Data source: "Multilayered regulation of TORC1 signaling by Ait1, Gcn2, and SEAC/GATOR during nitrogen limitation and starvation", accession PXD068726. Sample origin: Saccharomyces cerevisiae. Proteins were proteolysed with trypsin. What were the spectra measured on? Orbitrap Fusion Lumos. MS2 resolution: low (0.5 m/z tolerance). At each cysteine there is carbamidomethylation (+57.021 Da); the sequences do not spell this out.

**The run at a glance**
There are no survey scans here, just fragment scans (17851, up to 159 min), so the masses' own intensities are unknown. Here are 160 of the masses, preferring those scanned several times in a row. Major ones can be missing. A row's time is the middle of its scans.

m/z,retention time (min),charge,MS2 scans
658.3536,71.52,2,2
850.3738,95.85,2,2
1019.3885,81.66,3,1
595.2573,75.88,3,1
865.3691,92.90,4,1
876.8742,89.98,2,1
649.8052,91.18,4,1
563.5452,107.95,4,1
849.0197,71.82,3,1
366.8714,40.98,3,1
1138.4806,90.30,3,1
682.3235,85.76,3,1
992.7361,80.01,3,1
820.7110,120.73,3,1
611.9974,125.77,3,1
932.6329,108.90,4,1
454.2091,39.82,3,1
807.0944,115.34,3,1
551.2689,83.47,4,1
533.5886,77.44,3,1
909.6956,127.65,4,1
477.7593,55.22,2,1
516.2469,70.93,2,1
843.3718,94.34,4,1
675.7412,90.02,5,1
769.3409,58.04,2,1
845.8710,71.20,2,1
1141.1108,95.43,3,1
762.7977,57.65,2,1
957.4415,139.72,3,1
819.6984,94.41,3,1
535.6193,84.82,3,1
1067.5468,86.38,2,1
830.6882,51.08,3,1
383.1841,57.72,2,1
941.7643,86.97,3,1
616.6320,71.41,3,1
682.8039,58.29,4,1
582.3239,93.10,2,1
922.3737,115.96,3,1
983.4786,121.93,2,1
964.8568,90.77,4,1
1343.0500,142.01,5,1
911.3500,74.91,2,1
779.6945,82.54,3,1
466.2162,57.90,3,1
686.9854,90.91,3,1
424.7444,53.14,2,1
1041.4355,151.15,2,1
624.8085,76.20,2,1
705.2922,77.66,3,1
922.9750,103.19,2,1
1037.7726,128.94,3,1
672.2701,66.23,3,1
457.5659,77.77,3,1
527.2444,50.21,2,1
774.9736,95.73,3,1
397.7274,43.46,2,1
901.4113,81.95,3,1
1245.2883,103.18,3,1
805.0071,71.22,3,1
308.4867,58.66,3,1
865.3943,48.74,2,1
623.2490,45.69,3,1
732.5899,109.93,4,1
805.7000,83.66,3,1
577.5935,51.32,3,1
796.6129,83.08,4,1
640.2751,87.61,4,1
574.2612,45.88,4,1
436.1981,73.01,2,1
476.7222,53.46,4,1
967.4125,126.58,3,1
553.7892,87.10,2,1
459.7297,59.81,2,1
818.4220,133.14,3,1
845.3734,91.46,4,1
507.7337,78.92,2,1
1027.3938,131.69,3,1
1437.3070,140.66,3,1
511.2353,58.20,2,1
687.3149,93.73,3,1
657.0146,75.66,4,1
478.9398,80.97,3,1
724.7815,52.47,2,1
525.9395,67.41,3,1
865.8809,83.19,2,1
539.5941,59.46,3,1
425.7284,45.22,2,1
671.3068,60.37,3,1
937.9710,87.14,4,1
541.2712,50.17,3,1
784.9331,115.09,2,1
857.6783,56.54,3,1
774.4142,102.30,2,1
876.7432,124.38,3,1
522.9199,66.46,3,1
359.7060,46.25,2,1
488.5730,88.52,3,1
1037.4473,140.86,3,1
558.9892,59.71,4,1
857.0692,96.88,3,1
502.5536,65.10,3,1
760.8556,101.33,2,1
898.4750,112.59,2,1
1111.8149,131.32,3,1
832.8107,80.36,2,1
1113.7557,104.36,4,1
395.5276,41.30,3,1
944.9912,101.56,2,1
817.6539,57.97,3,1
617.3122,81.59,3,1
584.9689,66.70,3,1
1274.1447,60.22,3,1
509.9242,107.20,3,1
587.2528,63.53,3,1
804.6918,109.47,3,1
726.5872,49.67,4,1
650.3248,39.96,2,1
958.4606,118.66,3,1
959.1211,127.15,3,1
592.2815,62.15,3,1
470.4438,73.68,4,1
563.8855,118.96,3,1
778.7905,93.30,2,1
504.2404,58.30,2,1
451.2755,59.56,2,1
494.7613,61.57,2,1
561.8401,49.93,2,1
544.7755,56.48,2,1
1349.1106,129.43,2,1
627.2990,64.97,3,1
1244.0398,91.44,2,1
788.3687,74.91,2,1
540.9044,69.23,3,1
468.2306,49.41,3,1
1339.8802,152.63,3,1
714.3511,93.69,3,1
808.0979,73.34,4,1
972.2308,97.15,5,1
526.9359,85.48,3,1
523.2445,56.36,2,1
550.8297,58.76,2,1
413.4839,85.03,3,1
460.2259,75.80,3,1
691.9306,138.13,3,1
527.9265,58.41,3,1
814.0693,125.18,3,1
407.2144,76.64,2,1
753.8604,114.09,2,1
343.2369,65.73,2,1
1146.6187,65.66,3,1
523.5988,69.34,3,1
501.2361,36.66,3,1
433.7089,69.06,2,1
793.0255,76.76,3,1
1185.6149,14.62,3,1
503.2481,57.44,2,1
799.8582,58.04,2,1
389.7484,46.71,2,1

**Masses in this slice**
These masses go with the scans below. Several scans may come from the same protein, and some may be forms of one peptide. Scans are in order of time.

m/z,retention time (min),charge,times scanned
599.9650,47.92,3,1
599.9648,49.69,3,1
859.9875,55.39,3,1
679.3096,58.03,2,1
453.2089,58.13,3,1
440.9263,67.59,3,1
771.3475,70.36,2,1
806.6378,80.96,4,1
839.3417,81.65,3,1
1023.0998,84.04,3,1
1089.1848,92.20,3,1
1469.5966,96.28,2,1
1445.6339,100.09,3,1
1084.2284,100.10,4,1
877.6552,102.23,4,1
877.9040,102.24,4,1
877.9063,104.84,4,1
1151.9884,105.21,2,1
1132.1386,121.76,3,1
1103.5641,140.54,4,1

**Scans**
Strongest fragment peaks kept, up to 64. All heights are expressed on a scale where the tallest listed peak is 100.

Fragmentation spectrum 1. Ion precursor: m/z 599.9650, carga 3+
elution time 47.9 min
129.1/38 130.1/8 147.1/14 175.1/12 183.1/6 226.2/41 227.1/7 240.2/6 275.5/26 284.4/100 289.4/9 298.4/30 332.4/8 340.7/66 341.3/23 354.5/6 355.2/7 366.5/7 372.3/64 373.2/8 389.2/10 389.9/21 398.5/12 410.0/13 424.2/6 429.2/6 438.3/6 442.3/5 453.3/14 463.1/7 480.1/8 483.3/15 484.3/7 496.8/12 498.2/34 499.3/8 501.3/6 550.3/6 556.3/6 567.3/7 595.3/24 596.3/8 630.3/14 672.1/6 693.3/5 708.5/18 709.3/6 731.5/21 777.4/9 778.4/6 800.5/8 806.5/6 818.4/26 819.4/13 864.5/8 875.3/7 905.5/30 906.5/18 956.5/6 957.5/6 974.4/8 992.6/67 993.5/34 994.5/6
Best candidate: KQTAS[Phospho]PLSSSTEEPKK
Confidence: 98%
Annotated peaks:
129.1/38 [y_1-18 or b_2^2+] 130.1/8 [?] 147.1/14 [y_1] 175.1/12 [?] 183.1/6 [?] 226.2/41 [?] 227.1/7 [?] 240.2/6 [b_2-17] 275.5/26 [?] 284.4/100 [?] 289.4/9 [?] 298.4/30 [b_6-98^2+] 332.4/8 [?] 340.7/66 [?] 341.3/23 [b_3-17] 354.5/6 [?] 355.2/7 [?] 366.5/7 [?] 372.3/64 [y_3] 373.2/8 [y_3 iso1] 389.2/10 [?] 389.9/21 [?] 398.5/12 [b_8-98^2+] 410.0/13 [y_7^2+] 424.2/6 [?] 429.2/6 [b_4] 438.3/6 [b_8-18^2+] 442.3/5 [?] 453.3/14 [y_8^2+] 463.1/7 [?] 480.1/8 [?] 483.3/15 [y_4-18] 484.3/7 [?] 496.8/12 [y_9^2+] 498.2/34 [b_5-98] 499.3/8 [b_5-98 iso1] 501.3/6 [y_4] 550.3/6 [?] 556.3/6 [?] 567.3/7 [?] 595.3/24 [b_6-98] 596.3/8 [?] 630.3/14 [y_5] 672.1/6 [?] 693.3/5 [b_6] 708.5/18 [b_7-98] 709.3/6 [b_7-98 iso1] 731.5/21 [y_6] 777.4/9 [b_15-98^2+] 778.4/6 [?] 800.5/8 [y_7-18] 806.5/6 [b_7] 818.4/26 [y_7] 819.4/13 [y_7 iso1] 864.5/8 [?] 875.3/7 [?] 905.5/30 [y_8] 906.5/18 [y_8 iso1] 956.5/6 [?] 957.5/6 [?] 974.4/8 [?] 992.6/67 [y_9] 993.5/34 [y_9 iso1] 994.5/6 [?]

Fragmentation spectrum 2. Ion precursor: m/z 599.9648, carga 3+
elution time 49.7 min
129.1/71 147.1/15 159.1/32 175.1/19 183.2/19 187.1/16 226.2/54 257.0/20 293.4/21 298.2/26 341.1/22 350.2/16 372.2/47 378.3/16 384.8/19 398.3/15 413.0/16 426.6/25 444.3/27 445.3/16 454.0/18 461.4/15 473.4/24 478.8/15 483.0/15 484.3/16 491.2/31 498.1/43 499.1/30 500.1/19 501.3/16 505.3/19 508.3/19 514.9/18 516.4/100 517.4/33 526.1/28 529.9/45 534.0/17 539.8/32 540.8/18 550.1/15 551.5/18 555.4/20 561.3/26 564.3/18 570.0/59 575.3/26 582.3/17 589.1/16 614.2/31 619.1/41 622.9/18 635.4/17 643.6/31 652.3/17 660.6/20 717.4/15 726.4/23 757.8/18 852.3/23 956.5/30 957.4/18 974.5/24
Best candidate: KQTASPLSSS[Phospho]TEEPKK
Confidence: 40%
Lower-ranked matches: KQTASPLSS[Phospho]STEEPKK (30%); KQTASPLSSST[Phospho]EEPKK (20%); KQTASPLS[Phospho]SSTEEPKK (5%)
Same sequence; the site is what is uncertain.
Annotated peaks under the best match:
129.1/71 [y_1-18 or b_2^2+] 147.1/15 [y_1] 159.1/32 [?] 175.1/19 [?] 183.2/19 [?] 187.1/16 [?] 226.2/54 [?] 257.0/20 [b_2] 293.4/21 [?] 298.2/26 [?] 341.1/22 [b_3-17] 350.2/16 [?] 372.2/47 [y_3] 378.3/16 [?] 384.8/19 [?] 398.3/15 [b_8-18^2+] 413.0/16 [?] 426.6/25 [?] 444.3/27 [y_8-98^2+] 445.3/16 [?] 454.0/18 [?] 461.4/15 [?] 473.4/24 [?] 478.8/15 [?] 483.0/15 [?] 484.3/16 [y_4-17 or y_8-18^2+] 491.2/31 [?] 498.1/43 [?] 499.1/30 [?] 500.1/19 [?] 501.3/16 [?] 505.3/19 [?] 508.3/19 [?] 514.9/18 [?] 516.4/100 [b_5] 517.4/33 [b_5 iso1] 526.1/28 [?] 529.9/45 [?] 534.0/17 [?] 539.8/32 [?] 540.8/18 [?] 550.1/15 [?] 551.5/18 [?] 555.4/20 [?] 561.3/26 [?] 564.3/18 [?] 570.0/59 [?] 575.3/26 [?] 582.3/17 [?] 589.1/16 [?] 614.2/31 [?] 619.1/41 [?] 622.9/18 [?] 635.4/17 [?] 643.6/31 [?] 652.3/17 [?] 660.6/20 [?] 717.4/15 [?] 726.4/23 [b_7] 757.8/18 [?] 852.3/23 [?] 956.5/30 [?] 957.4/18 [?] 974.5/24 [?]

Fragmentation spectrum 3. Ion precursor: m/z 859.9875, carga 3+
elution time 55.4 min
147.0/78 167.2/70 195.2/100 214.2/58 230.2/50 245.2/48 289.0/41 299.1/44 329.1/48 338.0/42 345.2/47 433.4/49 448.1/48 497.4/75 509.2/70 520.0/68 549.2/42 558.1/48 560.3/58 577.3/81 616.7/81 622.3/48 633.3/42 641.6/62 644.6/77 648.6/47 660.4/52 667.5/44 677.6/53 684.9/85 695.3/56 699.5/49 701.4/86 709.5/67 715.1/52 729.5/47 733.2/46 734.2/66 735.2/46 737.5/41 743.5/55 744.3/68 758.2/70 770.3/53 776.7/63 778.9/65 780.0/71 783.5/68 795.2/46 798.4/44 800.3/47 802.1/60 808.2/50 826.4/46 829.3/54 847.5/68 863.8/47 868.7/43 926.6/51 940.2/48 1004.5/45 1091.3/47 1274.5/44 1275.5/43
Best candidate: GHEGKS[Phospho]DDEGNGS[Phospho]GDENGVDSVEK
Confidence: 80%
Lower-ranked matches: GHEGKSDDEGNGS[Phospho]GDENGVDS[Phospho]VEK (5%)
Same sequence; the site is what is uncertain.
Annotated peaks under the best match:
147.0/78 [y_1] 167.2/70 [a_2] 195.2/100 [b_2] 214.2/58 [?] 230.2/50 [?] 245.2/48 [?] 289.0/41 [?] 299.1/44 [?] 329.1/48 [?] 338.0/42 [?] 345.2/47 [?] 433.4/49 [?] 448.1/48 [?] 497.4/75 [?] 509.2/70 [b_5] 520.0/68 [?] 549.2/42 [?] 558.1/48 [?] 560.3/58 [?] 577.3/81 [y_5] 616.7/81 [?] 622.3/48 [?] 633.3/42 [?] 641.6/62 [?] 644.6/77 [?] 648.6/47 [?] 660.4/52 [?] 667.5/44 [?] 677.6/53 [?] 684.9/85 [?] 695.3/56 [?] 699.5/49 [?] 701.4/86 [?] 709.5/67 [?] 715.1/52 [?] 729.5/47 [?] 733.2/46 [y_7] 734.2/66 [?] 735.2/46 [?] 737.5/41 [?] 743.5/55 [?] 744.3/68 [?] 758.2/70 [?] 770.3/53 [?] 776.7/63 [?] 778.9/65 [?] 780.0/71 [?] 783.5/68 [?] 795.2/46 [?] 798.4/44 [?] 800.3/47 [?] 802.1/60 [b_15^2+] 808.2/50 [?] 826.4/46 [?] 829.3/54 [?] 847.5/68 [y_8] 863.8/47 [?] 868.7/43 [?] 926.6/51 [?] 940.2/48 [?] 1004.5/45 [?] 1091.3/47 [y_10] 1274.5/44 [?] 1275.5/43 [?]

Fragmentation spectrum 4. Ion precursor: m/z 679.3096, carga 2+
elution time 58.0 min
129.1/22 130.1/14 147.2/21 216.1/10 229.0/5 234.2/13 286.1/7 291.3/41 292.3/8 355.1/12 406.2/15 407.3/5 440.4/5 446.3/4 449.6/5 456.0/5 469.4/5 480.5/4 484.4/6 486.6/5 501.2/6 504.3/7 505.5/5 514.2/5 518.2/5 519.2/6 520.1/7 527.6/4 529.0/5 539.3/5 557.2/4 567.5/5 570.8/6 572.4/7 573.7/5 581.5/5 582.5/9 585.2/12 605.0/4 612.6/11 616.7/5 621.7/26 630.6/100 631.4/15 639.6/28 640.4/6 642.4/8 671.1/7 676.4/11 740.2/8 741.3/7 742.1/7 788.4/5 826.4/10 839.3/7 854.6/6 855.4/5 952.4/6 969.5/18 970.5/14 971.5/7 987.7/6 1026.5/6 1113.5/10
Best candidate: RES[Phospho]TEGVLDGSK
Confidence: 70%
Lower-ranked matches: REST[Phospho]EGVLDGSK (25%)
Same sequence; the site is what is uncertain.
Annotated peaks under the best match:
129.1/22 [a_1 or y_1-18] 130.1/14 [?] 147.2/21 [y_1] 216.1/10 [y_2-18] 229.0/5 [?] 234.2/13 [y_2] 286.1/7 [b_2] 291.3/41 [y_3] 292.3/8 [?] 355.1/12 [b_3-98] 406.2/15 [y_4] 407.3/5 [y_4 iso1] 440.4/5 [?] 446.3/4 [?] 449.6/5 [?] 456.0/5 [?] 469.4/5 [?] 480.5/4 [?] 484.4/6 [?] 486.6/5 [?] 501.2/6 [y_5-18] 504.3/7 [?] 505.5/5 [?] 514.2/5 [?] 518.2/5 [?] 519.2/6 [y_5] 520.1/7 [?] 527.6/4 [?] 529.0/5 [?] 539.3/5 [?] 557.2/4 [?] 567.5/5 [?] 570.8/6 [?] 572.4/7 [?] 573.7/5 [?] 581.5/5 [?] 582.5/9 [?] 585.2/12 [b_5-98] 605.0/4 [?] 612.6/11 [?] 616.7/5 [?] 621.7/26 [?] 630.6/100 [prec-98^2+] 631.4/15 [?] 639.6/28 [?] 640.4/6 [?] 642.4/8 [b_6-98] 671.1/7 [?] 676.4/11 [?] 740.2/8 [?] 741.3/7 [?] 742.1/7 [?] 788.4/5 [?] 826.4/10 [?] 839.3/7 [b_7] 854.6/6 [b_8-98] 855.4/5 [?] 952.4/6 [b_8] 969.5/18 [b_9-98] 970.5/14 [?] 971.5/7 [?] 987.7/6 [?] 1026.5/6 [b_10-98] 1113.5/10 [b_11-98]

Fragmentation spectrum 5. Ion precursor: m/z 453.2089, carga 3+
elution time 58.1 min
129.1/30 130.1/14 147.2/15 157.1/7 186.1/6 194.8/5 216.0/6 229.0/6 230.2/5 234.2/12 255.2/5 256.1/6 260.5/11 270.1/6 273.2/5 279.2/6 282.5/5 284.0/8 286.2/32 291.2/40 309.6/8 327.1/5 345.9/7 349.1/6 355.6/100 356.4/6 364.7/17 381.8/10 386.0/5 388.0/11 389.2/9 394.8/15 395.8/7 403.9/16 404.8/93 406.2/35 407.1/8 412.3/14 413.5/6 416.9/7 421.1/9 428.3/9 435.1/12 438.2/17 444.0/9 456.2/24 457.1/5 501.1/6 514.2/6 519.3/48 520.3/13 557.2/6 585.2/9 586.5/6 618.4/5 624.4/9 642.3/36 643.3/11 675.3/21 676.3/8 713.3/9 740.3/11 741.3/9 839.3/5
Best candidate: RES[Phospho]TEGVLDGSK
Confidence: 60%
Lower-ranked matches: REST[Phospho]EGVLDGSK (35%)
Same sequence; the site is what is uncertain.
Annotated peaks under the best match:
129.1/30 [a_1 or y_1-18] 130.1/14 [?] 147.2/15 [y_1] 157.1/7 [?] 186.1/6 [?] 194.8/5 [?] 216.0/6 [?] 229.0/6 [?] 230.2/5 [?] 234.2/12 [y_2] 255.2/5 [?] 256.1/6 [?] 260.5/11 [?] 270.1/6 [?] 273.2/5 [y_3-18] 279.2/6 [?] 282.5/5 [?] 284.0/8 [?] 286.2/32 [b_2] 291.2/40 [y_3] 309.6/8 [y_6^2+] 327.1/5 [?] 345.9/7 [?] 349.1/6 [?] 355.6/100 [?] 356.4/6 [?] 364.7/17 [?] 381.8/10 [?] 386.0/5 [?] 388.0/11 [?] 389.2/9 [?] 394.8/15 [?] 395.8/7 [?] 403.9/16 [?] 404.8/93 [?] 406.2/35 [y_4] 407.1/8 [y_4 iso1] 412.3/14 [?] 413.5/6 [?] 416.9/7 [?] 421.1/9 [?] 428.3/9 [?] 435.1/12 [b_3-18] 438.2/17 [?] 444.0/9 [?] 456.2/24 [b_4-98] 457.1/5 [b_4-98 iso1] 501.1/6 [?] 514.2/6 [b_10-98^2+] 519.3/48 [y_5] 520.3/13 [y_5 iso1] 557.2/6 [b_11-98^2+] 585.2/9 [?] 586.5/6 [?] 618.4/5 [y_6] 624.4/9 [?] 642.3/36 [b_6-98] 643.3/11 [b_6-98 iso1] 675.3/21 [y_7] 676.3/8 [y_7 iso1] 713.3/9 [?] 740.3/11 [b_6] 741.3/9 [?] 839.3/5 [b_7]

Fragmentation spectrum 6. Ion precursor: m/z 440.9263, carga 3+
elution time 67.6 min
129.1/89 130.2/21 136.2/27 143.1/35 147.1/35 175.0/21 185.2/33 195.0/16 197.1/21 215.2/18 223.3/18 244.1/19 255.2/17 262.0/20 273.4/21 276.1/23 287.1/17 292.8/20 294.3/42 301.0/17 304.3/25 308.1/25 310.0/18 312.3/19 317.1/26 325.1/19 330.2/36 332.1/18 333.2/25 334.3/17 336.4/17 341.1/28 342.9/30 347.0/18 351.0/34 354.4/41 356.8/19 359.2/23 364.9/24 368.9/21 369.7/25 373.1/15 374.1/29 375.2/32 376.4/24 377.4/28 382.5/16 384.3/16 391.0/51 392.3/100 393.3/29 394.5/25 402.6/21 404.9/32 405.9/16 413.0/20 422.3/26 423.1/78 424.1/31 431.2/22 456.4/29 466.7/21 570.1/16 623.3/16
Best candidate: KLGITGKDDVFK
Confidence: 90%
Annotated peaks:
129.1/89 [y_1-18] 130.2/21 [?] 136.2/27 [?] 143.1/35 [?] 147.1/35 [y_1] 175.0/21 [?] 185.2/33 [?] 195.0/16 [?] 197.1/21 [?] 215.2/18 [?] 223.3/18 [?] 244.1/19 [?] 255.2/17 [?] 262.0/20 [?] 273.4/21 [?] 276.1/23 [?] 287.1/17 [?] 292.8/20 [?] 294.3/42 [y_2] 301.0/17 [?] 304.3/25 [?] 308.1/25 [?] 310.0/18 [?] 312.3/19 [?] 317.1/26 [?] 325.1/19 [?] 330.2/36 [?] 332.1/18 [?] 333.2/25 [?] 334.3/17 [?] 336.4/17 [?] 341.1/28 [?] 342.9/30 [?] 347.0/18 [?] 351.0/34 [?] 354.4/41 [?] 356.8/19 [?] 359.2/23 [?] 364.9/24 [?] 368.9/21 [?] 369.7/25 [?] 373.1/15 [?] 374.1/29 [?] 375.2/32 [y_3-18] 376.4/24 [?] 377.4/28 [?] 382.5/16 [?] 384.3/16 [?] 391.0/51 [?] 392.3/100 [?] 393.3/29 [?] 394.5/25 [?] 402.6/21 [?] 404.9/32 [y_7^2+] 405.9/16 [?] 413.0/20 [?] 422.3/26 [?] 423.1/78 [?] 424.1/31 [?] 431.2/22 [?] 456.4/29 [?] 466.7/21 [?] 570.1/16 [?] 623.3/16 [y_5]

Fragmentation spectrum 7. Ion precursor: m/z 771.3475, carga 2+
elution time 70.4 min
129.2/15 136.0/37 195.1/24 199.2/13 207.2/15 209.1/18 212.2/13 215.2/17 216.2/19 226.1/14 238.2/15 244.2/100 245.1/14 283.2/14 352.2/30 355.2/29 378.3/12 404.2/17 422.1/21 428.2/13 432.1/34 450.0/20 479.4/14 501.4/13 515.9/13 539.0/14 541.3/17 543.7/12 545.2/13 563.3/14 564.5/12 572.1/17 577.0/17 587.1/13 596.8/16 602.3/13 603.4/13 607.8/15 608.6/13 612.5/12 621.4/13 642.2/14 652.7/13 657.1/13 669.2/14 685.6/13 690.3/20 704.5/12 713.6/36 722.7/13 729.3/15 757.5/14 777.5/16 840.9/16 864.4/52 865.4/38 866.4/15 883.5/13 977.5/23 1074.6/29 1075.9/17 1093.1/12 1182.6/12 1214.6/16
Best candidate: QTAS[Phospho]PLSSSTEEPK
Confidence: 95%
Annotated peaks:
129.2/15 [y_1-18] 136.0/37 [?] 195.1/24 [?] 199.2/13 [?] 207.2/15 [?] 209.1/18 [?] 212.2/13 [b_2-18] 215.2/17 [?] 216.2/19 [?] 226.1/14 [?] 238.2/15 [?] 244.2/100 [y_2] 245.1/14 [?] 283.2/14 [b_3-18] 352.2/30 [?] 355.2/29 [?] 378.3/12 [?] 404.2/17 [?] 422.1/21 [?] 428.2/13 [?] 432.1/34 [?] 450.0/20 [?] 479.4/14 [?] 501.4/13 [?] 515.9/13 [?] 539.0/14 [?] 541.3/17 [?] 543.7/12 [?] 545.2/13 [?] 563.3/14 [?] 564.5/12 [?] 572.1/17 [?] 577.0/17 [?] 587.1/13 [?] 596.8/16 [?] 602.3/13 [?] 603.4/13 [y_5] 607.8/15 [y_12-98^2+] 608.6/13 [?] 612.5/12 [?] 621.4/13 [y_11^2+] 642.2/14 [?] 652.7/13 [?] 657.1/13 [?] 669.2/14 [?] 685.6/13 [?] 690.3/20 [y_6] 704.5/12 [?] 713.6/36 [?] 722.7/13 [?] 729.3/15 [?] 757.5/14 [?] 777.5/16 [y_7] 840.9/16 [?] 864.4/52 [y_8] 865.4/38 [?] 866.4/15 [?] 883.5/13 [?] 977.5/23 [y_9] 1074.6/29 [y_10] 1075.9/17 [?] 1093.1/12 [?] 1182.6/12 [?] 1214.6/16 [y_12-98]

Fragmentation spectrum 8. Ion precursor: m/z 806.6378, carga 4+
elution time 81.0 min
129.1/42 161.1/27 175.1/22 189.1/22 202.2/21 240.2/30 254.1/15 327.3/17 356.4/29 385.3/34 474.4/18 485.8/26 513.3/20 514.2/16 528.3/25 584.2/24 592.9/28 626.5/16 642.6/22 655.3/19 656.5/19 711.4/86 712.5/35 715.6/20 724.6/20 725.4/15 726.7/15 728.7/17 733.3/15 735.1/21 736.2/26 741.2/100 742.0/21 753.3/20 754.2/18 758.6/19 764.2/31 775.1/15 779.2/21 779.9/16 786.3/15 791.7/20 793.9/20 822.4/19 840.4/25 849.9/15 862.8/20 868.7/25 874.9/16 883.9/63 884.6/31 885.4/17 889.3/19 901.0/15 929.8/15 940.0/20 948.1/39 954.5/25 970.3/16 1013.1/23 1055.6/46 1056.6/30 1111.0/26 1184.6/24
Best candidate: TSNSDGSSTS[Phospho]PVEKPITGDVETNEPTKPIR
Confidence: 55%
Lower-ranked matches: TSNSDGS[Phospho]STSPVEKPITGDVETNEPTKPIR (15%); TSNSDGSS[Phospho]TSPVEKPITGDVETNEPTKPIR (15%); TSNSDGSST[Phospho]SPVEKPITGDVETNEPTKPIR (5%)
Same sequence; the site is what is uncertain.
Annotated peaks under the best match:
129.1/42 [?] 161.1/27 [a_2] 175.1/22 [y_1] 189.1/22 [b_2] 202.2/21 [?] 240.2/30 [?] 254.1/15 [?] 327.3/17 [?] 356.4/29 [y_6^2+] 385.3/34 [y_3] 474.4/18 [?] 485.8/26 [?] 513.3/20 [y_4] 514.2/16 [?] 528.3/25 [y_9^2+] 584.2/24 [?] 592.9/28 [y_10^2+] 626.5/16 [?] 642.6/22 [y_11^2+] 655.3/19 [?] 656.5/19 [?] 711.4/86 [y_6] 712.5/35 [y_6 iso1] 715.6/20 [?] 724.6/20 [?] 725.4/15 [?] 726.7/15 [?] 728.7/17 [?] 733.3/15 [?] 735.1/21 [?] 736.2/26 [b_8] 741.2/100 [?] 742.0/21 [?] 753.3/20 [?] 754.2/18 [?] 758.6/19 [?] 764.2/31 [?] 775.1/15 [?] 779.2/21 [?] 779.9/16 [?] 786.3/15 [?] 791.7/20 [?] 793.9/20 [?] 822.4/19 [?] 840.4/25 [y_7] 849.9/15 [?] 862.8/20 [?] 868.7/25 [?] 874.9/16 [?] 883.9/63 [y_16^2+] 884.6/31 [?] 885.4/17 [?] 889.3/19 [?] 901.0/15 [?] 929.8/15 [?] 940.0/20 [?] 948.1/39 [y_17^2+] 954.5/25 [y_8] 970.3/16 [?] 1013.1/23 [?] 1055.6/46 [y_9] 1056.6/30 [y_9 iso1] 1111.0/26 [?] 1184.6/24 [y_10]

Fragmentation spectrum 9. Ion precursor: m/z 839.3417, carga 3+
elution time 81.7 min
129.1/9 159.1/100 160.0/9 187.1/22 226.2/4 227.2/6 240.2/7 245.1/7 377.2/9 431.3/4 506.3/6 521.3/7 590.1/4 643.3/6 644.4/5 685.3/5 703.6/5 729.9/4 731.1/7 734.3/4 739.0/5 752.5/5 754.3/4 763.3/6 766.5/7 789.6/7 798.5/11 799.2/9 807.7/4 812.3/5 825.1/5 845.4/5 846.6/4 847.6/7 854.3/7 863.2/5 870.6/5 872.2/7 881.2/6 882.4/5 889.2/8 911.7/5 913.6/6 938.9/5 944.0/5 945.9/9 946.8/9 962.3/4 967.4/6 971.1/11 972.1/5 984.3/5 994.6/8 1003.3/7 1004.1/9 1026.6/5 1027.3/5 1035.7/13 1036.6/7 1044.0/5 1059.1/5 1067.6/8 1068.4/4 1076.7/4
Best candidate: none found

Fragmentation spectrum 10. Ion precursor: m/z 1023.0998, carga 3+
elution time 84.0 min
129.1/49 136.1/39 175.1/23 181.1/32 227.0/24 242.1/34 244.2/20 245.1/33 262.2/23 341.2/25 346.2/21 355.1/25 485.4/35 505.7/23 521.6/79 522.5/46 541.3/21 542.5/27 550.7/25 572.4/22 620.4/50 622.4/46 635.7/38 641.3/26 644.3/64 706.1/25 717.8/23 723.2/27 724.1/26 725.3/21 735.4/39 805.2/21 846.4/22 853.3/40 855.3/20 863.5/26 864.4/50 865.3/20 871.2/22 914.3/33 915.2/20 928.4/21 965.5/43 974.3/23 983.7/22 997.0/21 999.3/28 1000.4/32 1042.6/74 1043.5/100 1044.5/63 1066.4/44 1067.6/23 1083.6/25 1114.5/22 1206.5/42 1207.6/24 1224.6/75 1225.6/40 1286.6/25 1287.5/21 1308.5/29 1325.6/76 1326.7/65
Best candidate: KSNES[Phospho]LDDNEEEDGVTGTTTEDVTGTSR with an M+1 precursor
Confidence: 55%
Lower-ranked matches: KS[Phospho]NESLDDNEEEDGVTGTTTEDVTGTSR with an M+1 precursor (45%)
Same sequence; the site is what is uncertain.
Annotated peaks under the best match:
129.1/49 [?] 136.1/39 [?] 175.1/23 [y_1] 181.1/32 [?] 227.0/24 [?] 242.1/34 [?] 244.2/20 [y_2-18] 245.1/33 [?] 262.2/23 [y_2] 341.2/25 [?] 346.2/21 [y_3-17] 355.1/25 [?] 485.4/35 [b_8^2+] 505.7/23 [?] 521.6/79 [?] 522.5/46 [?] 541.3/21 [?] 542.5/27 [b_9^2+] 550.7/25 [?] 572.4/22 [?] 620.4/50 [y_6] 622.4/46 [b_11-98^2+] 635.7/38 [?] 641.3/26 [b_6-98] 644.3/64 [?] 706.1/25 [?] 717.8/23 [?] 723.2/27 [?] 724.1/26 [?] 725.3/21 [?] 735.4/39 [y_7] 805.2/21 [?] 846.4/22 [y_8-18] 853.3/40 [?] 855.3/20 [?] 863.5/26 [y_17^2+] 864.4/50 [y_8] 865.3/20 [y_8 iso1] 871.2/22 [b_15^2+] 914.3/33 [?] 915.2/20 [?] 928.4/21 [y_18^2+] 965.5/43 [y_9] 974.3/23 [?] 983.7/22 [?] 997.0/21 [?] 999.3/28 [?] 1000.4/32 [?] 1042.6/74 [b_19-18^2+] 1043.5/100 [?] 1044.5/63 [?] 1066.4/44 [y_10] 1067.6/23 [y_10 iso1] 1083.6/25 [b_9] 1114.5/22 [b_10-98] 1206.5/42 [?] 1207.6/24 [?] 1224.6/75 [y_12] 1225.6/40 [y_12 iso1] 1286.6/25 [?] 1287.5/21 [?] 1308.5/29 [y_13-17] 1325.6/76 [y_13] 1326.7/65 [y_13 iso1]

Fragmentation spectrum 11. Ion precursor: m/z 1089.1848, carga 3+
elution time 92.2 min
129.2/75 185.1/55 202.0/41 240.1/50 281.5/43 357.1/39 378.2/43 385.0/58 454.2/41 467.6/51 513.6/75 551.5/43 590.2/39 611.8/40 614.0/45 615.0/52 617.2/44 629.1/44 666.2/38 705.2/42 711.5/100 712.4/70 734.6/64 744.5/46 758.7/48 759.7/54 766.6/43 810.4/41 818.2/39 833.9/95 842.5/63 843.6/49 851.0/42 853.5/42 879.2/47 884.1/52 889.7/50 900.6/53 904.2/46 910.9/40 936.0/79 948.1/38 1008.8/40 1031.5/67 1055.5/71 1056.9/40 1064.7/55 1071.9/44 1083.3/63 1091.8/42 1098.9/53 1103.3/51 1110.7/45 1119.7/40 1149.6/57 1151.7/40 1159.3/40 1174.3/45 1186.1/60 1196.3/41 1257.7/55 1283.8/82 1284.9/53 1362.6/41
Best candidate: [Acetyl]-TSNSDGSSTS[Phospho]PVEKPITGDVETNEPTKPIR
Confidence: 30%
Lower-ranked matches: [Acetyl]-TSNS[Phospho]DGSSTSPVEKPITGDVETNEPTKPIR (20%); [Acetyl]-TS[Phospho]NSDGSSTSPVEKPITGDVETNEPTKPIR (15%); [Acetyl]-T[Phospho]SNSDGSSTSPVEKPITGDVETNEPTKPIR (5%)
Same sequence; the site is what is uncertain.
Annotated peaks under the best match:
129.2/75 [?] 185.1/55 [?] 202.0/41 [?] 240.1/50 [?] 281.5/43 [?] 357.1/39 [?] 378.2/43 [?] 385.0/58 [?] 454.2/41 [?] 467.6/51 [?] 513.6/75 [y_4] 551.5/43 [?] 590.2/39 [?] 611.8/40 [?] 614.0/45 [?] 615.0/52 [?] 617.2/44 [?] 629.1/44 [?] 666.2/38 [?] 705.2/42 [?] 711.5/100 [y_6] 712.4/70 [?] 734.6/64 [?] 744.5/46 [?] 758.7/48 [?] 759.7/54 [?] 766.6/43 [?] 810.4/41 [?] 818.2/39 [?] 833.9/95 [?] 842.5/63 [?] 843.6/49 [?] 851.0/42 [?] 853.5/42 [?] 879.2/47 [?] 884.1/52 [y_16^2+] 889.7/50 [?] 900.6/53 [?] 904.2/46 [?] 910.9/40 [?] 936.0/79 [?] 948.1/38 [y_17^2+] 1008.8/40 [?] 1031.5/67 [?] 1055.5/71 [y_9] 1056.9/40 [prec-98^3+] 1064.7/55 [?] 1071.9/44 [?] 1083.3/63 [prec-18^3+] 1091.8/42 [?] 1098.9/53 [?] 1103.3/51 [?] 1110.7/45 [y_20^2+] 1119.7/40 [?] 1149.6/57 [?] 1151.7/40 [?] 1159.3/40 [?] 1174.3/45 [?] 1186.1/60 [?] 1196.3/41 [?] 1257.7/55 [?] 1283.8/82 [y_11] 1284.9/53 [y_11 iso1] 1362.6/41 [?]

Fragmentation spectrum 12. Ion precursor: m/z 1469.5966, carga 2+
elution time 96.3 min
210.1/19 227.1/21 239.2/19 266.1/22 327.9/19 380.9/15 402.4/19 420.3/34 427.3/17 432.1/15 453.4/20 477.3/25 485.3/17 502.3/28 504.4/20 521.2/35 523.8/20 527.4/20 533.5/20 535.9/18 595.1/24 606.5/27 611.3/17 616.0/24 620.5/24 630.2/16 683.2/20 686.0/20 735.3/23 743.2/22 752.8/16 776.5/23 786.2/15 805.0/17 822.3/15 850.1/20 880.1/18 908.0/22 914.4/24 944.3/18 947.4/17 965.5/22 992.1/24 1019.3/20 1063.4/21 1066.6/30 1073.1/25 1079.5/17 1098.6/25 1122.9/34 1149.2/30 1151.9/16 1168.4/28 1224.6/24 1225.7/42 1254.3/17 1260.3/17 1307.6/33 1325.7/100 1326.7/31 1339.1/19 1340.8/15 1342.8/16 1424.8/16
Best candidate: S[Phospho]NESLDDNEEEDGVTGTTTEDVTGTSR
Confidence: 60%
Lower-ranked matches: SNES[Phospho]LDDNEEEDGVTGTTTEDVTGTSR (40%)
Same sequence; the site is what is uncertain.
Annotated peaks under the best match:
210.1/19 [?] 227.1/21 [?] 239.2/19 [?] 266.1/22 [?] 327.9/19 [?] 380.9/15 [?] 402.4/19 [y_4-18] 420.3/34 [y_4] 427.3/17 [?] 432.1/15 [?] 453.4/20 [?] 477.3/25 [?] 485.3/17 [?] 502.3/28 [?] 504.4/20 [?] 521.2/35 [y_5] 523.8/20 [?] 527.4/20 [?] 533.5/20 [?] 535.9/18 [?] 595.1/24 [?] 606.5/27 [?] 611.3/17 [b_5] 616.0/24 [?] 620.5/24 [y_6] 630.2/16 [?] 683.2/20 [?] 686.0/20 [?] 735.3/23 [y_7] 743.2/22 [b_7-98] 752.8/16 [?] 776.5/23 [?] 786.2/15 [?] 805.0/17 [?] 822.3/15 [?] 850.1/20 [?] 880.1/18 [?] 908.0/22 [?] 914.4/24 [?] 944.3/18 [?] 947.4/17 [y_9-18] 965.5/22 [y_9] 992.1/24 [?] 1019.3/20 [?] 1063.4/21 [?] 1066.6/30 [y_10] 1073.1/25 [?] 1079.5/17 [?] 1098.6/25 [?] 1122.9/34 [?] 1149.2/30 [?] 1151.9/16 [?] 1168.4/28 [?] 1224.6/24 [y_12] 1225.7/42 [?] 1254.3/17 [?] 1260.3/17 [?] 1307.6/33 [?] 1325.7/100 [y_13] 1326.7/31 [y_13 iso1] 1339.1/19 [?] 1340.8/15 [?] 1342.8/16 [?] 1424.8/16 [y_14]

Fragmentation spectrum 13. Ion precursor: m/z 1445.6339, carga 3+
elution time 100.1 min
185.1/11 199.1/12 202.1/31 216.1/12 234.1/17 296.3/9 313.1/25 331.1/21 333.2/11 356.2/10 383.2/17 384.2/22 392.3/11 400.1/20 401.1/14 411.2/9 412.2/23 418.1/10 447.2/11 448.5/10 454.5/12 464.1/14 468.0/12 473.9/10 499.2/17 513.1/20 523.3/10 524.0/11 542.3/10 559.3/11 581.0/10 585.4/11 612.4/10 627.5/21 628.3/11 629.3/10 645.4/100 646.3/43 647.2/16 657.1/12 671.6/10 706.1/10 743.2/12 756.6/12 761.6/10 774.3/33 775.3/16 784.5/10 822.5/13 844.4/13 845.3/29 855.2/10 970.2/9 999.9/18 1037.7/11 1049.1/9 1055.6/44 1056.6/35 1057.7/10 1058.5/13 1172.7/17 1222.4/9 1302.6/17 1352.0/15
Best candidate: SNESLDDNEEEDGVTGTTTEDVTGTSREET[Phospho]PLAEPTNVSK with an M+1 precursor
Confidence: 45%
Lower-ranked matches: SNESLDDNEEEDGVTGTTTEDVTGTS[Phospho]REETPLAEPTNVSK with an M+1 precursor (15%); SNESLDDNEEEDGVTGTTTEDVT[Phospho]GTSREETPLAEPTNVSK with an M+1 precursor (10%); SNESLDDNEEEDGVTGTTTEDVTGT[Phospho]SREETPLAEPTNVSK with an M+1 precursor (10%)
Same sequence; the site is what is uncertain.
Annotated peaks under the best match:
185.1/11 [b_2-17] 199.1/12 [?] 202.1/31 [b_2] 216.1/12 [y_2-18] 234.1/17 [y_2] 296.3/9 [?] 313.1/25 [b_3-18] 331.1/21 [b_3] 333.2/11 [y_3] 356.2/10 [?] 383.2/17 [?] 384.2/22 [?] 392.3/11 [?] 400.1/20 [b_4-18] 401.1/14 [?] 411.2/9 [?] 412.2/23 [?] 418.1/10 [b_4] 447.2/11 [y_4] 448.5/10 [?] 454.5/12 [?] 464.1/14 [?] 468.0/12 [?] 473.9/10 [?] 499.2/17 [?] 513.1/20 [?] 523.3/10 [?] 524.0/11 [?] 542.3/10 [?] 559.3/11 [?] 581.0/10 [?] 585.4/11 [?] 612.4/10 [?] 627.5/21 [?] 628.3/11 [?] 629.3/10 [?] 645.4/100 [y_6] 646.3/43 [?] 647.2/16 [?] 657.1/12 [?] 671.6/10 [?] 706.1/10 [?] 743.2/12 [b_7-18] 756.6/12 [?] 761.6/10 [?] 774.3/33 [y_7] 775.3/16 [y_7 iso1] 784.5/10 [?] 822.5/13 [?] 844.4/13 [?] 845.3/29 [y_8] 855.2/10 [?] 970.2/9 [?] 999.9/18 [?] 1037.7/11 [?] 1049.1/9 [?] 1055.6/44 [y_10] 1056.6/35 [y_10 iso1] 1057.7/10 [?] 1058.5/13 [?] 1172.7/17 [?] 1222.4/9 [?] 1302.6/17 [?] 1352.0/15 [?]

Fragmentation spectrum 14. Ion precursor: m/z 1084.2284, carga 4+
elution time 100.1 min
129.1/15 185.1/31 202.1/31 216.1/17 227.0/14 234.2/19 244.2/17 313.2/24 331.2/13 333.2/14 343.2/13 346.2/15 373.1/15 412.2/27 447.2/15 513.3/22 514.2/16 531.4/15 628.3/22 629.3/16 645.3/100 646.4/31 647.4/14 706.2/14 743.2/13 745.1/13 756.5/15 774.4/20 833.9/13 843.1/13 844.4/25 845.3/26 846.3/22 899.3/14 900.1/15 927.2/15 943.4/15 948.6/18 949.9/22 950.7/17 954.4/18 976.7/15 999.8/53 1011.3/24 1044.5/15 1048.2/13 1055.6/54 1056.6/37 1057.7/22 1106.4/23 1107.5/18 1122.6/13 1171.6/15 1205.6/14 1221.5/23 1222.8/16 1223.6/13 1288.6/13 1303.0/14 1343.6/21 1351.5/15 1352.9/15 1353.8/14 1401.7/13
Best candidate: SNESLDDNEEEDGVTGTTTEDVTGTSREET[Phospho]PLAEPTNVSK
Confidence: 50%
Lower-ranked matches: SNESLDDNEEEDGVTGTTTEDVTGTS[Phospho]REETPLAEPTNVSK (20%); SNESLDDNEEEDGVTGTTTEDVTGT[Phospho]SREETPLAEPTNVSK (15%)
Same sequence; the site is what is uncertain.
Annotated peaks under the best match:
129.1/15 [y_1-18] 185.1/31 [b_2-17] 202.1/31 [b_2] 216.1/17 [?] 227.0/14 [?] 234.2/19 [y_2] 244.2/17 [?] 313.2/24 [b_3-18] 331.2/13 [b_3] 333.2/14 [y_3] 343.2/13 [?] 346.2/15 [?] 373.1/15 [?] 412.2/27 [?] 447.2/15 [y_4] 513.3/22 [b_5-18] 514.2/16 [?] 531.4/15 [b_5 or y_5-17] 628.3/22 [b_6-18 or y_6-17] 629.3/16 [?] 645.3/100 [y_6] 646.4/31 [?] 647.4/14 [?] 706.2/14 [?] 743.2/13 [b_7-18] 745.1/13 [?] 756.5/15 [?] 774.4/20 [y_7] 833.9/13 [?] 843.1/13 [?] 844.4/25 [?] 845.3/26 [y_8] 846.3/22 [?] 899.3/14 [?] 900.1/15 [?] 927.2/15 [?] 943.4/15 [?] 948.6/18 [y_17^2+] 949.9/22 [?] 950.7/17 [?] 954.4/18 [?] 976.7/15 [?] 999.8/53 [y_19-98^2+] 1011.3/24 [?] 1044.5/15 [?] 1048.2/13 [?] 1055.6/54 [y_10] 1056.6/37 [y_10 iso1] 1057.7/22 [?] 1106.4/23 [?] 1107.5/18 [?] 1122.6/13 [?] 1171.6/15 [?] 1205.6/14 [?] 1221.5/23 [?] 1222.8/16 [y_23-98^2+] 1223.6/13 [?] 1288.6/13 [?] 1303.0/14 [?] 1343.6/21 [?] 1351.5/15 [?] 1352.9/15 [?] 1353.8/14 [?] 1401.7/13 [?]

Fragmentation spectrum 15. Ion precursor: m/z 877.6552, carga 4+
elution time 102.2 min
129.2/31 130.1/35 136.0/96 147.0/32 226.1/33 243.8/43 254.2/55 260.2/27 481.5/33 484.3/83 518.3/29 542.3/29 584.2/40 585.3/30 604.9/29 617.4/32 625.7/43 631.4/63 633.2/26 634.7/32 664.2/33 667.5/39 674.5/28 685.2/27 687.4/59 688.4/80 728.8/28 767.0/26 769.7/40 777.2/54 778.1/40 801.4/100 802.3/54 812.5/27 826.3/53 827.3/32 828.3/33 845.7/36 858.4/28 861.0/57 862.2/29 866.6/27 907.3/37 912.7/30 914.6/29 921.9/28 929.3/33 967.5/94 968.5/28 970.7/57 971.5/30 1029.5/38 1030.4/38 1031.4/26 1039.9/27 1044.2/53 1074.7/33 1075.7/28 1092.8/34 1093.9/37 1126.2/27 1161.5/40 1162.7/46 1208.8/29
Best candidate: RPSQDGRST[Phospho]PVLYNCENEYSCINGIQELK
Confidence: 50%
Lower-ranked matches: RPS[Phospho]QDGRSTPVLYNCENEYSCINGIQELK (25%); RPSQDGRS[Phospho]TPVLYNCENEYSCINGIQELK (20%)
Same sequence; the site is what is uncertain.
Annotated peaks under the best match:
129.2/31 [a_1] 130.1/35 [?] 136.0/96 [Y immonium] 147.0/32 [y_1] 226.1/33 [a_2] 243.8/43 [?] 254.2/55 [b_2] 260.2/27 [y_2] 481.5/33 [?] 484.3/83 [b_9-98^2+] 518.3/29 [?] 542.3/29 [?] 584.2/40 [b_5] 585.3/30 [?] 604.9/29 [b_15^3+] 617.4/32 [?] 625.7/43 [?] 631.4/63 [b_11^2+] 633.2/26 [?] 634.7/32 [?] 664.2/33 [?] 667.5/39 [?] 674.5/28 [?] 685.2/27 [?] 687.4/59 [y_6] 688.4/80 [?] 728.8/28 [b_18^3+] 767.0/26 [?] 769.7/40 [?] 777.2/54 [?] 778.1/40 [?] 801.4/100 [y_7] 802.3/54 [y_7 iso1] 812.5/27 [?] 826.3/53 [b_14^2+] 827.3/32 [?] 828.3/33 [?] 845.7/36 [?] 858.4/28 [?] 861.0/57 [?] 862.2/29 [?] 866.6/27 [?] 907.3/37 [?] 912.7/30 [?] 914.6/29 [y_8] 921.9/28 [b_16-98^2+] 929.3/33 [y_15^2+] 967.5/94 [b_9-98] 968.5/28 [b_9-98 iso1] 970.7/57 [?] 971.5/30 [?] 1029.5/38 [?] 1030.4/38 [?] 1031.4/26 [?] 1039.9/27 [?] 1044.2/53 [?] 1074.7/33 [y_9] 1075.7/28 [y_9 iso1] 1092.8/34 [b_18^2+] 1093.9/37 [?] 1126.2/27 [?] 1161.5/40 [y_10] 1162.7/46 [?] 1208.8/29 [b_20-18^2+ or b_20-17^2+]

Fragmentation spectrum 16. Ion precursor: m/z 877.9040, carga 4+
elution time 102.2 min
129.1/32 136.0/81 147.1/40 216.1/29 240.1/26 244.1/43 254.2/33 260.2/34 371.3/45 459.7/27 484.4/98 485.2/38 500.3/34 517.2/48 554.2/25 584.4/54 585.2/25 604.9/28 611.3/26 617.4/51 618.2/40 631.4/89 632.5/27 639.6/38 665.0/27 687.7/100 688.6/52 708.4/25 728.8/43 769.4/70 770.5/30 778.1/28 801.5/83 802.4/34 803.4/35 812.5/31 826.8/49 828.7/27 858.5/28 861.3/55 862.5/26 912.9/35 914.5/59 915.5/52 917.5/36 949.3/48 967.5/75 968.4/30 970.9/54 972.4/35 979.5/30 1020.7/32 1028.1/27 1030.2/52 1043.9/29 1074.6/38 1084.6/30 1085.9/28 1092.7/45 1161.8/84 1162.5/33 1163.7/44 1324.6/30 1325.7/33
Best candidate: RPSQDGRST[Phospho]PVLYNCENEYSCINGIQELK with an M+1 precursor
Confidence: 45%
Lower-ranked matches: RPSQDGRS[Phospho]TPVLYNCENEYSCINGIQELK with an M+1 precursor (20%); RPSQDGRS[Phospho]TPVLYN[Deamidated]CENEYSCINGIQELK (15%); RPSQDGRS[Phospho]TPVLYNCEN[Deamidated]EYSCINGIQELK (5%)
Annotated peaks under the best match:
129.1/32 [a_1 or y_1-18] 136.0/81 [Y immonium] 147.1/40 [y_1] 216.1/29 [?] 240.1/26 [?] 244.1/43 [?] 254.2/33 [b_2] 260.2/34 [y_2] 371.3/45 [?] 459.7/27 [?] 484.4/98 [b_9-98^2+] 485.2/38 [?] 500.3/34 [?] 517.2/48 [y_4] 554.2/25 [?] 584.4/54 [b_5] 585.2/25 [b_5 iso1] 604.9/28 [b_15^3+] 611.3/26 [?] 617.4/51 [?] 618.2/40 [?] 631.4/89 [b_11^2+] 632.5/27 [?] 639.6/38 [?] 665.0/27 [?] 687.7/100 [y_6 or b_12^2+] 688.6/52 [?] 708.4/25 [?] 728.8/43 [?] 769.4/70 [?] 770.5/30 [?] 778.1/28 [?] 801.5/83 [y_7] 802.4/34 [y_7 iso1] 803.4/35 [?] 812.5/31 [?] 826.8/49 [b_14^2+] 828.7/27 [?] 858.5/28 [?] 861.3/55 [?] 862.5/26 [?] 912.9/35 [?] 914.5/59 [y_8] 915.5/52 [?] 917.5/36 [?] 949.3/48 [?] 967.5/75 [b_9-98] 968.4/30 [b_9-98 iso1] 970.9/54 [b_16^2+] 972.4/35 [?] 979.5/30 [?] 1020.7/32 [?] 1028.1/27 [b_17^2+] 1030.2/52 [?] 1043.9/29 [b_18-98^2+] 1074.6/38 [y_9] 1084.6/30 [?] 1085.9/28 [?] 1092.7/45 [b_18^2+] 1161.8/84 [y_10] 1162.5/33 [?] 1163.7/44 [b_11-98] 1324.6/30 [y_11] 1325.7/33 [?]

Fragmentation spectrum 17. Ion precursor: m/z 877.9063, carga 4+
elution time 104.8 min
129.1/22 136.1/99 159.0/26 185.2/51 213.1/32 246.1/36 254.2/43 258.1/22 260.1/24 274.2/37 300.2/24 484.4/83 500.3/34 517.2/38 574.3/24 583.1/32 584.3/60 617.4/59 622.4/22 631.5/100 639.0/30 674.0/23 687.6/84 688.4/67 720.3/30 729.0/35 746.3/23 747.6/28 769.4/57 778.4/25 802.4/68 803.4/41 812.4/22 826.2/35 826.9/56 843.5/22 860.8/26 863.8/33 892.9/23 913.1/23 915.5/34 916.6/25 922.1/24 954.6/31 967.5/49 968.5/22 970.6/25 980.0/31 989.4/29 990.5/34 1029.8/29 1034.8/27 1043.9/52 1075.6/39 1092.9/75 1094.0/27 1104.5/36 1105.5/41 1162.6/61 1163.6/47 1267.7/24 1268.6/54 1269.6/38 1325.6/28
Best candidate: RPSQDGRS[Phospho]TPVLYNCENEYSCIN[Deamidated]GIQELK
Confidence: 85%
Annotated peaks:
129.1/22 [a_1 or y_1-18] 136.1/99 [Y immonium] 159.0/26 [?] 185.2/51 [?] 213.1/32 [?] 246.1/36 [?] 254.2/43 [b_2] 258.1/22 [?] 260.1/24 [y_2] 274.2/37 [?] 300.2/24 [?] 484.4/83 [b_9-98^2+] 500.3/34 [?] 517.2/38 [y_4] 574.3/24 [?] 583.1/32 [?] 584.3/60 [b_5] 617.4/59 [?] 622.4/22 [?] 631.5/100 [b_11^2+] 639.0/30 [b_12-98^2+] 674.0/23 [?] 687.6/84 [?] 688.4/67 [?] 720.3/30 [b_13-98^2+] 729.0/35 [?] 746.3/23 [?] 747.6/28 [?] 769.4/57 [b_13^2+ or a_7] 778.4/25 [?] 802.4/68 [y_7] 803.4/41 [y_7 iso1] 812.4/22 [b_20^3+] 826.2/35 [b_14^2+] 826.9/56 [?] 843.5/22 [?] 860.8/26 [?] 863.8/33 [?] 892.9/23 [?] 913.1/23 [?] 915.5/34 [y_8] 916.6/25 [y_8 iso1] 922.1/24 [b_16-98^2+] 954.6/31 [?] 967.5/49 [b_9-98] 968.5/22 [b_9-98 iso1] 970.6/25 [?] 980.0/31 [?] 989.4/29 [?] 990.5/34 [?] 1029.8/29 [?] 1034.8/27 [?] 1043.9/52 [?] 1075.6/39 [y_9] 1092.9/75 [b_18^2+] 1094.0/27 [?] 1104.5/36 [?] 1105.5/41 [?] 1162.6/61 [y_10] 1163.6/47 [y_10 iso1] 1267.7/24 [?] 1268.6/54 [?] 1269.6/38 [?] 1325.6/28 [y_11]

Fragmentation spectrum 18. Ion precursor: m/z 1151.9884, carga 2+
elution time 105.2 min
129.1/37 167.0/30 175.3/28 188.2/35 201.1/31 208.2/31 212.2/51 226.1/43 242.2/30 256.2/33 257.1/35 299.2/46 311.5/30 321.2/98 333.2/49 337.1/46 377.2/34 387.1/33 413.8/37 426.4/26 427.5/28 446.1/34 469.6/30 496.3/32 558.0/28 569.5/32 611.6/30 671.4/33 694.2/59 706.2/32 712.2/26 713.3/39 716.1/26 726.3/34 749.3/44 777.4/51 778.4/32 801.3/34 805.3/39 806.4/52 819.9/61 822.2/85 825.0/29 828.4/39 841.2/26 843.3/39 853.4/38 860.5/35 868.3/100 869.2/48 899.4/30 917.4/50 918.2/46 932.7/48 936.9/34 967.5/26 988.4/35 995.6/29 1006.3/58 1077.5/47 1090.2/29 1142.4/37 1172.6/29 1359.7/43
Best candidate: NTSS[Phospho]PPIS[Phospho]PNAAAIQEEDSSK
Confidence: 60%
Lower-ranked matches: NT[Phospho]SSPPIS[Phospho]PNAAAIQEEDSSK (15%); NTS[Phospho]SPPIS[Phospho]PNAAAIQEEDSSK (15%)
Same sequence; the site is what is uncertain.
Annotated peaks under the best match:
129.1/37 [y_1-18] 167.0/30 [?] 175.3/28 [?] 188.2/35 [a_2] 201.1/31 [?] 208.2/31 [?] 212.2/51 [?] 226.1/43 [?] 242.2/30 [?] 256.2/33 [?] 257.1/35 [?] 299.2/46 [?] 311.5/30 [?] 321.2/98 [y_3] 333.2/49 [?] 337.1/46 [?] 377.2/34 [?] 387.1/33 [?] 413.8/37 [?] 426.4/26 [?] 427.5/28 [?] 446.1/34 [?] 469.6/30 [?] 496.3/32 [?] 558.0/28 [?] 569.5/32 [?] 611.6/30 [?] 671.4/33 [?] 694.2/59 [y_6] 706.2/32 [?] 712.2/26 [?] 713.3/39 [?] 716.1/26 [?] 726.3/34 [?] 749.3/44 [?] 777.4/51 [b_7] 778.4/32 [b_7 iso1] 801.3/34 [?] 805.3/39 [?] 806.4/52 [?] 819.9/61 [?] 822.2/85 [y_7] 825.0/29 [?] 828.4/39 [?] 841.2/26 [?] 843.3/39 [?] 853.4/38 [?] 860.5/35 [?] 868.3/100 [?] 869.2/48 [?] 899.4/30 [?] 917.4/50 [?] 918.2/46 [?] 932.7/48 [?] 936.9/34 [?] 967.5/26 [?] 988.4/35 [?] 995.6/29 [y_19-98^2+] 1006.3/58 [y_9] 1077.5/47 [y_10] 1090.2/29 [?] 1142.4/37 [?] 1172.6/29 [?] 1359.7/43 [y_13]

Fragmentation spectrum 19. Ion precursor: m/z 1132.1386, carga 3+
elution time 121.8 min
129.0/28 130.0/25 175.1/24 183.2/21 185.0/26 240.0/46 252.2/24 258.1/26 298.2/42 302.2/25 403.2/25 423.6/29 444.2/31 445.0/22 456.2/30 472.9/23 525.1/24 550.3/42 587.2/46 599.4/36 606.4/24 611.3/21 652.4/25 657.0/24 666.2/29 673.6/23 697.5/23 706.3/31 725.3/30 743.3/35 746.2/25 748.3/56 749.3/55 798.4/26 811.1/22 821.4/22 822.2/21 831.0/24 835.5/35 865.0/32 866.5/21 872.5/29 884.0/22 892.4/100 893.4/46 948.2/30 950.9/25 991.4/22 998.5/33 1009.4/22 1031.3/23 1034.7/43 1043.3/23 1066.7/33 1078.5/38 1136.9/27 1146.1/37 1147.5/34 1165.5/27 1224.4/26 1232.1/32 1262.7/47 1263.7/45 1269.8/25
Best candidate: HNFGMSS[Phospho]PASS[Phospho]PVTWDPSSPSSVGSPTSGSGSR
Confidence: 30%
Lower-ranked matches: HNFGMSS[Phospho]PASSPVTWDPSS[Phospho]PSSVGSPTSGSGSR (30%); HNFGMS[Phospho]SPASS[Phospho]PVTWDPSSPSSVGSPTSGSGSR (5%); HNFGMS[Phospho]SPASSPVTWDPSS[Phospho]PSSVGSPTSGSGSR (5%)
Same sequence; the site is what is uncertain.
Annotated peaks under the best match:
129.0/28 [?] 130.0/25 [?] 175.1/24 [y_1] 183.2/21 [?] 185.0/26 [?] 240.0/46 [?] 252.2/24 [b_2] 258.1/26 [?] 298.2/42 [?] 302.2/25 [y_3-17] 403.2/25 [?] 423.6/29 [?] 444.2/31 [?] 445.0/22 [?] 456.2/30 [b_4 or b_9-98^2+] 472.9/23 [?] 525.1/24 [?] 550.3/42 [y_6] 587.2/46 [b_5] 599.4/36 [?] 606.4/24 [?] 611.3/21 [?] 652.4/25 [?] 657.0/24 [?] 666.2/29 [?] 673.6/23 [?] 697.5/23 [?] 706.3/31 [?] 725.3/30 [?] 743.3/35 [b_7-98] 746.2/25 [?] 748.3/56 [y_8] 749.3/55 [?] 798.4/26 [?] 811.1/22 [?] 821.4/22 [?] 822.2/21 [?] 831.0/24 [?] 835.5/35 [y_9] 865.0/32 [?] 866.5/21 [?] 872.5/29 [?] 884.0/22 [?] 892.4/100 [y_10] 893.4/46 [y_10 iso1] 948.2/30 [?] 950.9/25 [?] 991.4/22 [y_11] 998.5/33 [b_10-98] 1009.4/22 [b_9] 1031.3/23 [?] 1034.7/43 [?] 1043.3/23 [?] 1066.7/33 [y_22^2+ or b_20-98^2+] 1078.5/38 [y_12] 1136.9/27 [?] 1146.1/37 [?] 1147.5/34 [?] 1165.5/27 [y_13] 1224.4/26 [?] 1232.1/32 [?] 1262.7/47 [y_14] 1263.7/45 [y_14 iso1] 1269.8/25 [?]

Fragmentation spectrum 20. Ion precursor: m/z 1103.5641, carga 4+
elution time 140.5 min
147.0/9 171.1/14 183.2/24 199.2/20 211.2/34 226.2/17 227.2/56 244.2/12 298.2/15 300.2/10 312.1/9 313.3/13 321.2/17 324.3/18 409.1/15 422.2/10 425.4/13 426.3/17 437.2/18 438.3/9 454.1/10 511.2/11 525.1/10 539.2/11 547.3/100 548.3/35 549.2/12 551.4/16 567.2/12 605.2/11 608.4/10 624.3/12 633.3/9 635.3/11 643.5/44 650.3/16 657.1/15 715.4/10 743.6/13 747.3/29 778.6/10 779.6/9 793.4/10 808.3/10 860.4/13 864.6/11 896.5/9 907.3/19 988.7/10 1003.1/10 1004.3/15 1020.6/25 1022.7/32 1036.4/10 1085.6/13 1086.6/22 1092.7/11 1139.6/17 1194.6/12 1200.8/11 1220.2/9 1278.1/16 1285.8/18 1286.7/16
Best candidate: EVAHNVQELT[Phospho]PQVEAVTPLINEPEPLPTPEAQISIPESSK
Confidence: 65%
Lower-ranked matches: EVAHNVQELTPQVEAVT[Phospho]PLINEPEPLPTPEAQISIPESSK (15%); EVAHNVQELTPQVEAVTPLINEPEPLPT[Phospho]PEAQISIPESSK (5%)
Same sequence; the site is what is uncertain.
Annotated peaks under the best match:
147.0/9 [y_1] 171.1/14 [?] 183.2/24 [?] 199.2/20 [?] 211.2/34 [b_2-18] 226.2/17 [?] 227.2/56 [?] 244.2/12 [?] 298.2/15 [?] 300.2/10 [b_3] 312.1/9 [?] 313.3/13 [?] 321.2/17 [y_3] 324.3/18 [?] 409.1/15 [?] 422.2/10 [?] 425.4/13 [?] 426.3/17 [?] 437.2/18 [b_4] 438.3/9 [?] 454.1/10 [?] 511.2/11 [?] 525.1/10 [?] 539.2/11 [?] 547.3/100 [y_5] 548.3/35 [y_5 iso1] 549.2/12 [?] 551.4/16 [b_5] 567.2/12 [?] 605.2/11 [?] 608.4/10 [?] 624.3/12 [?] 633.3/9 [b_6-17] 635.3/11 [?] 643.5/44 [y_12^2+] 650.3/16 [b_6] 657.1/15 [?] 715.4/10 [?] 743.6/13 [?] 747.3/29 [y_7] 778.6/10 [?] 779.6/9 [?] 793.4/10 [?] 808.3/10 [?] 860.4/13 [y_8] 864.6/11 [?] 896.5/9 [?] 907.3/19 [b_8] 988.7/10 [y_9] 1003.1/10 [?] 1004.3/15 [?] 1020.6/25 [b_9] 1022.7/32 [?] 1036.4/10 [?] 1085.6/13 [?] 1086.6/22 [?] 1092.7/11 [?] 1139.6/17 [?] 1194.6/12 [?] 1200.8/11 [?] 1220.2/9 [?] 1278.1/16 [?] 1285.8/18 [y_12] 1286.7/16 [y_12 iso1]

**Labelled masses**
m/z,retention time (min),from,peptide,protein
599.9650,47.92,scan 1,KQTAS[Phospho]PLSSSTEEPKK,CRP1
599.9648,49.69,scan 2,KQTASPLSSS[Phospho]TEEPKK (site uncertain),CRP1
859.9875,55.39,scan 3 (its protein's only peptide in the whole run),GHEGKS[Phospho]DDEGNGS[Phospho]GDENGVDSVEK (site uncertain),YAP7 (rests on one peptide)
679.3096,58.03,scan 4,RES[Phospho]TEGVLDGSK (site uncertain),CRP1
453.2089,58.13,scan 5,RES[Phospho]TEGVLDGSK (site uncertain),CRP1
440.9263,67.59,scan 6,KLGITGKDDVFK,ILS1
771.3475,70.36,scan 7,QTAS[Phospho]PLSSSTEEPK,CRP1
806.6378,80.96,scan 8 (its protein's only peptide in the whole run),TSNSDGSSTS[Phospho]PVEKPITGDVETNEPTKPIR (site uncertain),ARG80 (rests on one peptide)
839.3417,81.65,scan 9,not assigned,-
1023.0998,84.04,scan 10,KSNES[Phospho]LDDNEEEDGVTGTTTEDVTGTSR with an M+1 precursor (site uncertain),CRP1
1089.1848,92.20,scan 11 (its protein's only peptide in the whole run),[Acetyl]-TSNSDGSSTS[Phospho]PVEKPITGDVETNEPTKPIR (only a guess),"ARG80, if the peptide is right (rests on one peptide)"
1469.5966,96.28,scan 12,S[Phospho]NESLDDNEEEDGVTGTTTEDVTGTSR (site uncertain),CRP1
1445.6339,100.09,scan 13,SNESLDDNEEEDGVTGTTTEDVTGTSREET[Phospho]PLAEPTNVSK with an M+1 precursor (site uncertain),CRP1
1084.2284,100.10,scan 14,SNESLDDNEEEDGVTGTTTEDVTGTSREET[Phospho]PLAEPTNVSK (site uncertain),CRP1
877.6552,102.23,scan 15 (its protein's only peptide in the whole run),RPSQDGRST[Phospho]PVLYNCENEYSCINGIQELK (site uncertain),DCS1 (rests on one peptide)
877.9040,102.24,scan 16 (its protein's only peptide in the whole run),RPSQDGRST[Phospho]PVLYNCENEYSCINGIQELK with an M+1 precursor (modification uncertain),DCS1 (rests on one peptide)
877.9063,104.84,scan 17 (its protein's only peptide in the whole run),RPSQDGRS[Phospho]TPVLYNCENEYSCIN[Deamidated]GIQELK,DCS1 (rests on one peptide)
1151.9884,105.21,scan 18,NTSS[Phospho]PPIS[Phospho]PNAAAIQEEDSSK (site uncertain),PEA2
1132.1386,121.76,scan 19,HNFGMSS[Phospho]PASS[Phospho]PVTWDPSSPSSVGSPTSGSGSR (only a guess),"PEA2, if the peptide is right"
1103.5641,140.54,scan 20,EVAHNVQELT[Phospho]PQVEAVTPLINEPEPLPTPEAQISIPESSK (site uncertain),CRP1

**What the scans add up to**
- Scans 1, 2, 4, 5, 7, 10, 12, 13, 14 and 20: 7 peptides of Cruciform DNA-recognizing protein 1 (CRP1, P38845). These scans cover residues 152-192, 286-325, 341-352 and 436-451 of its 465 residues.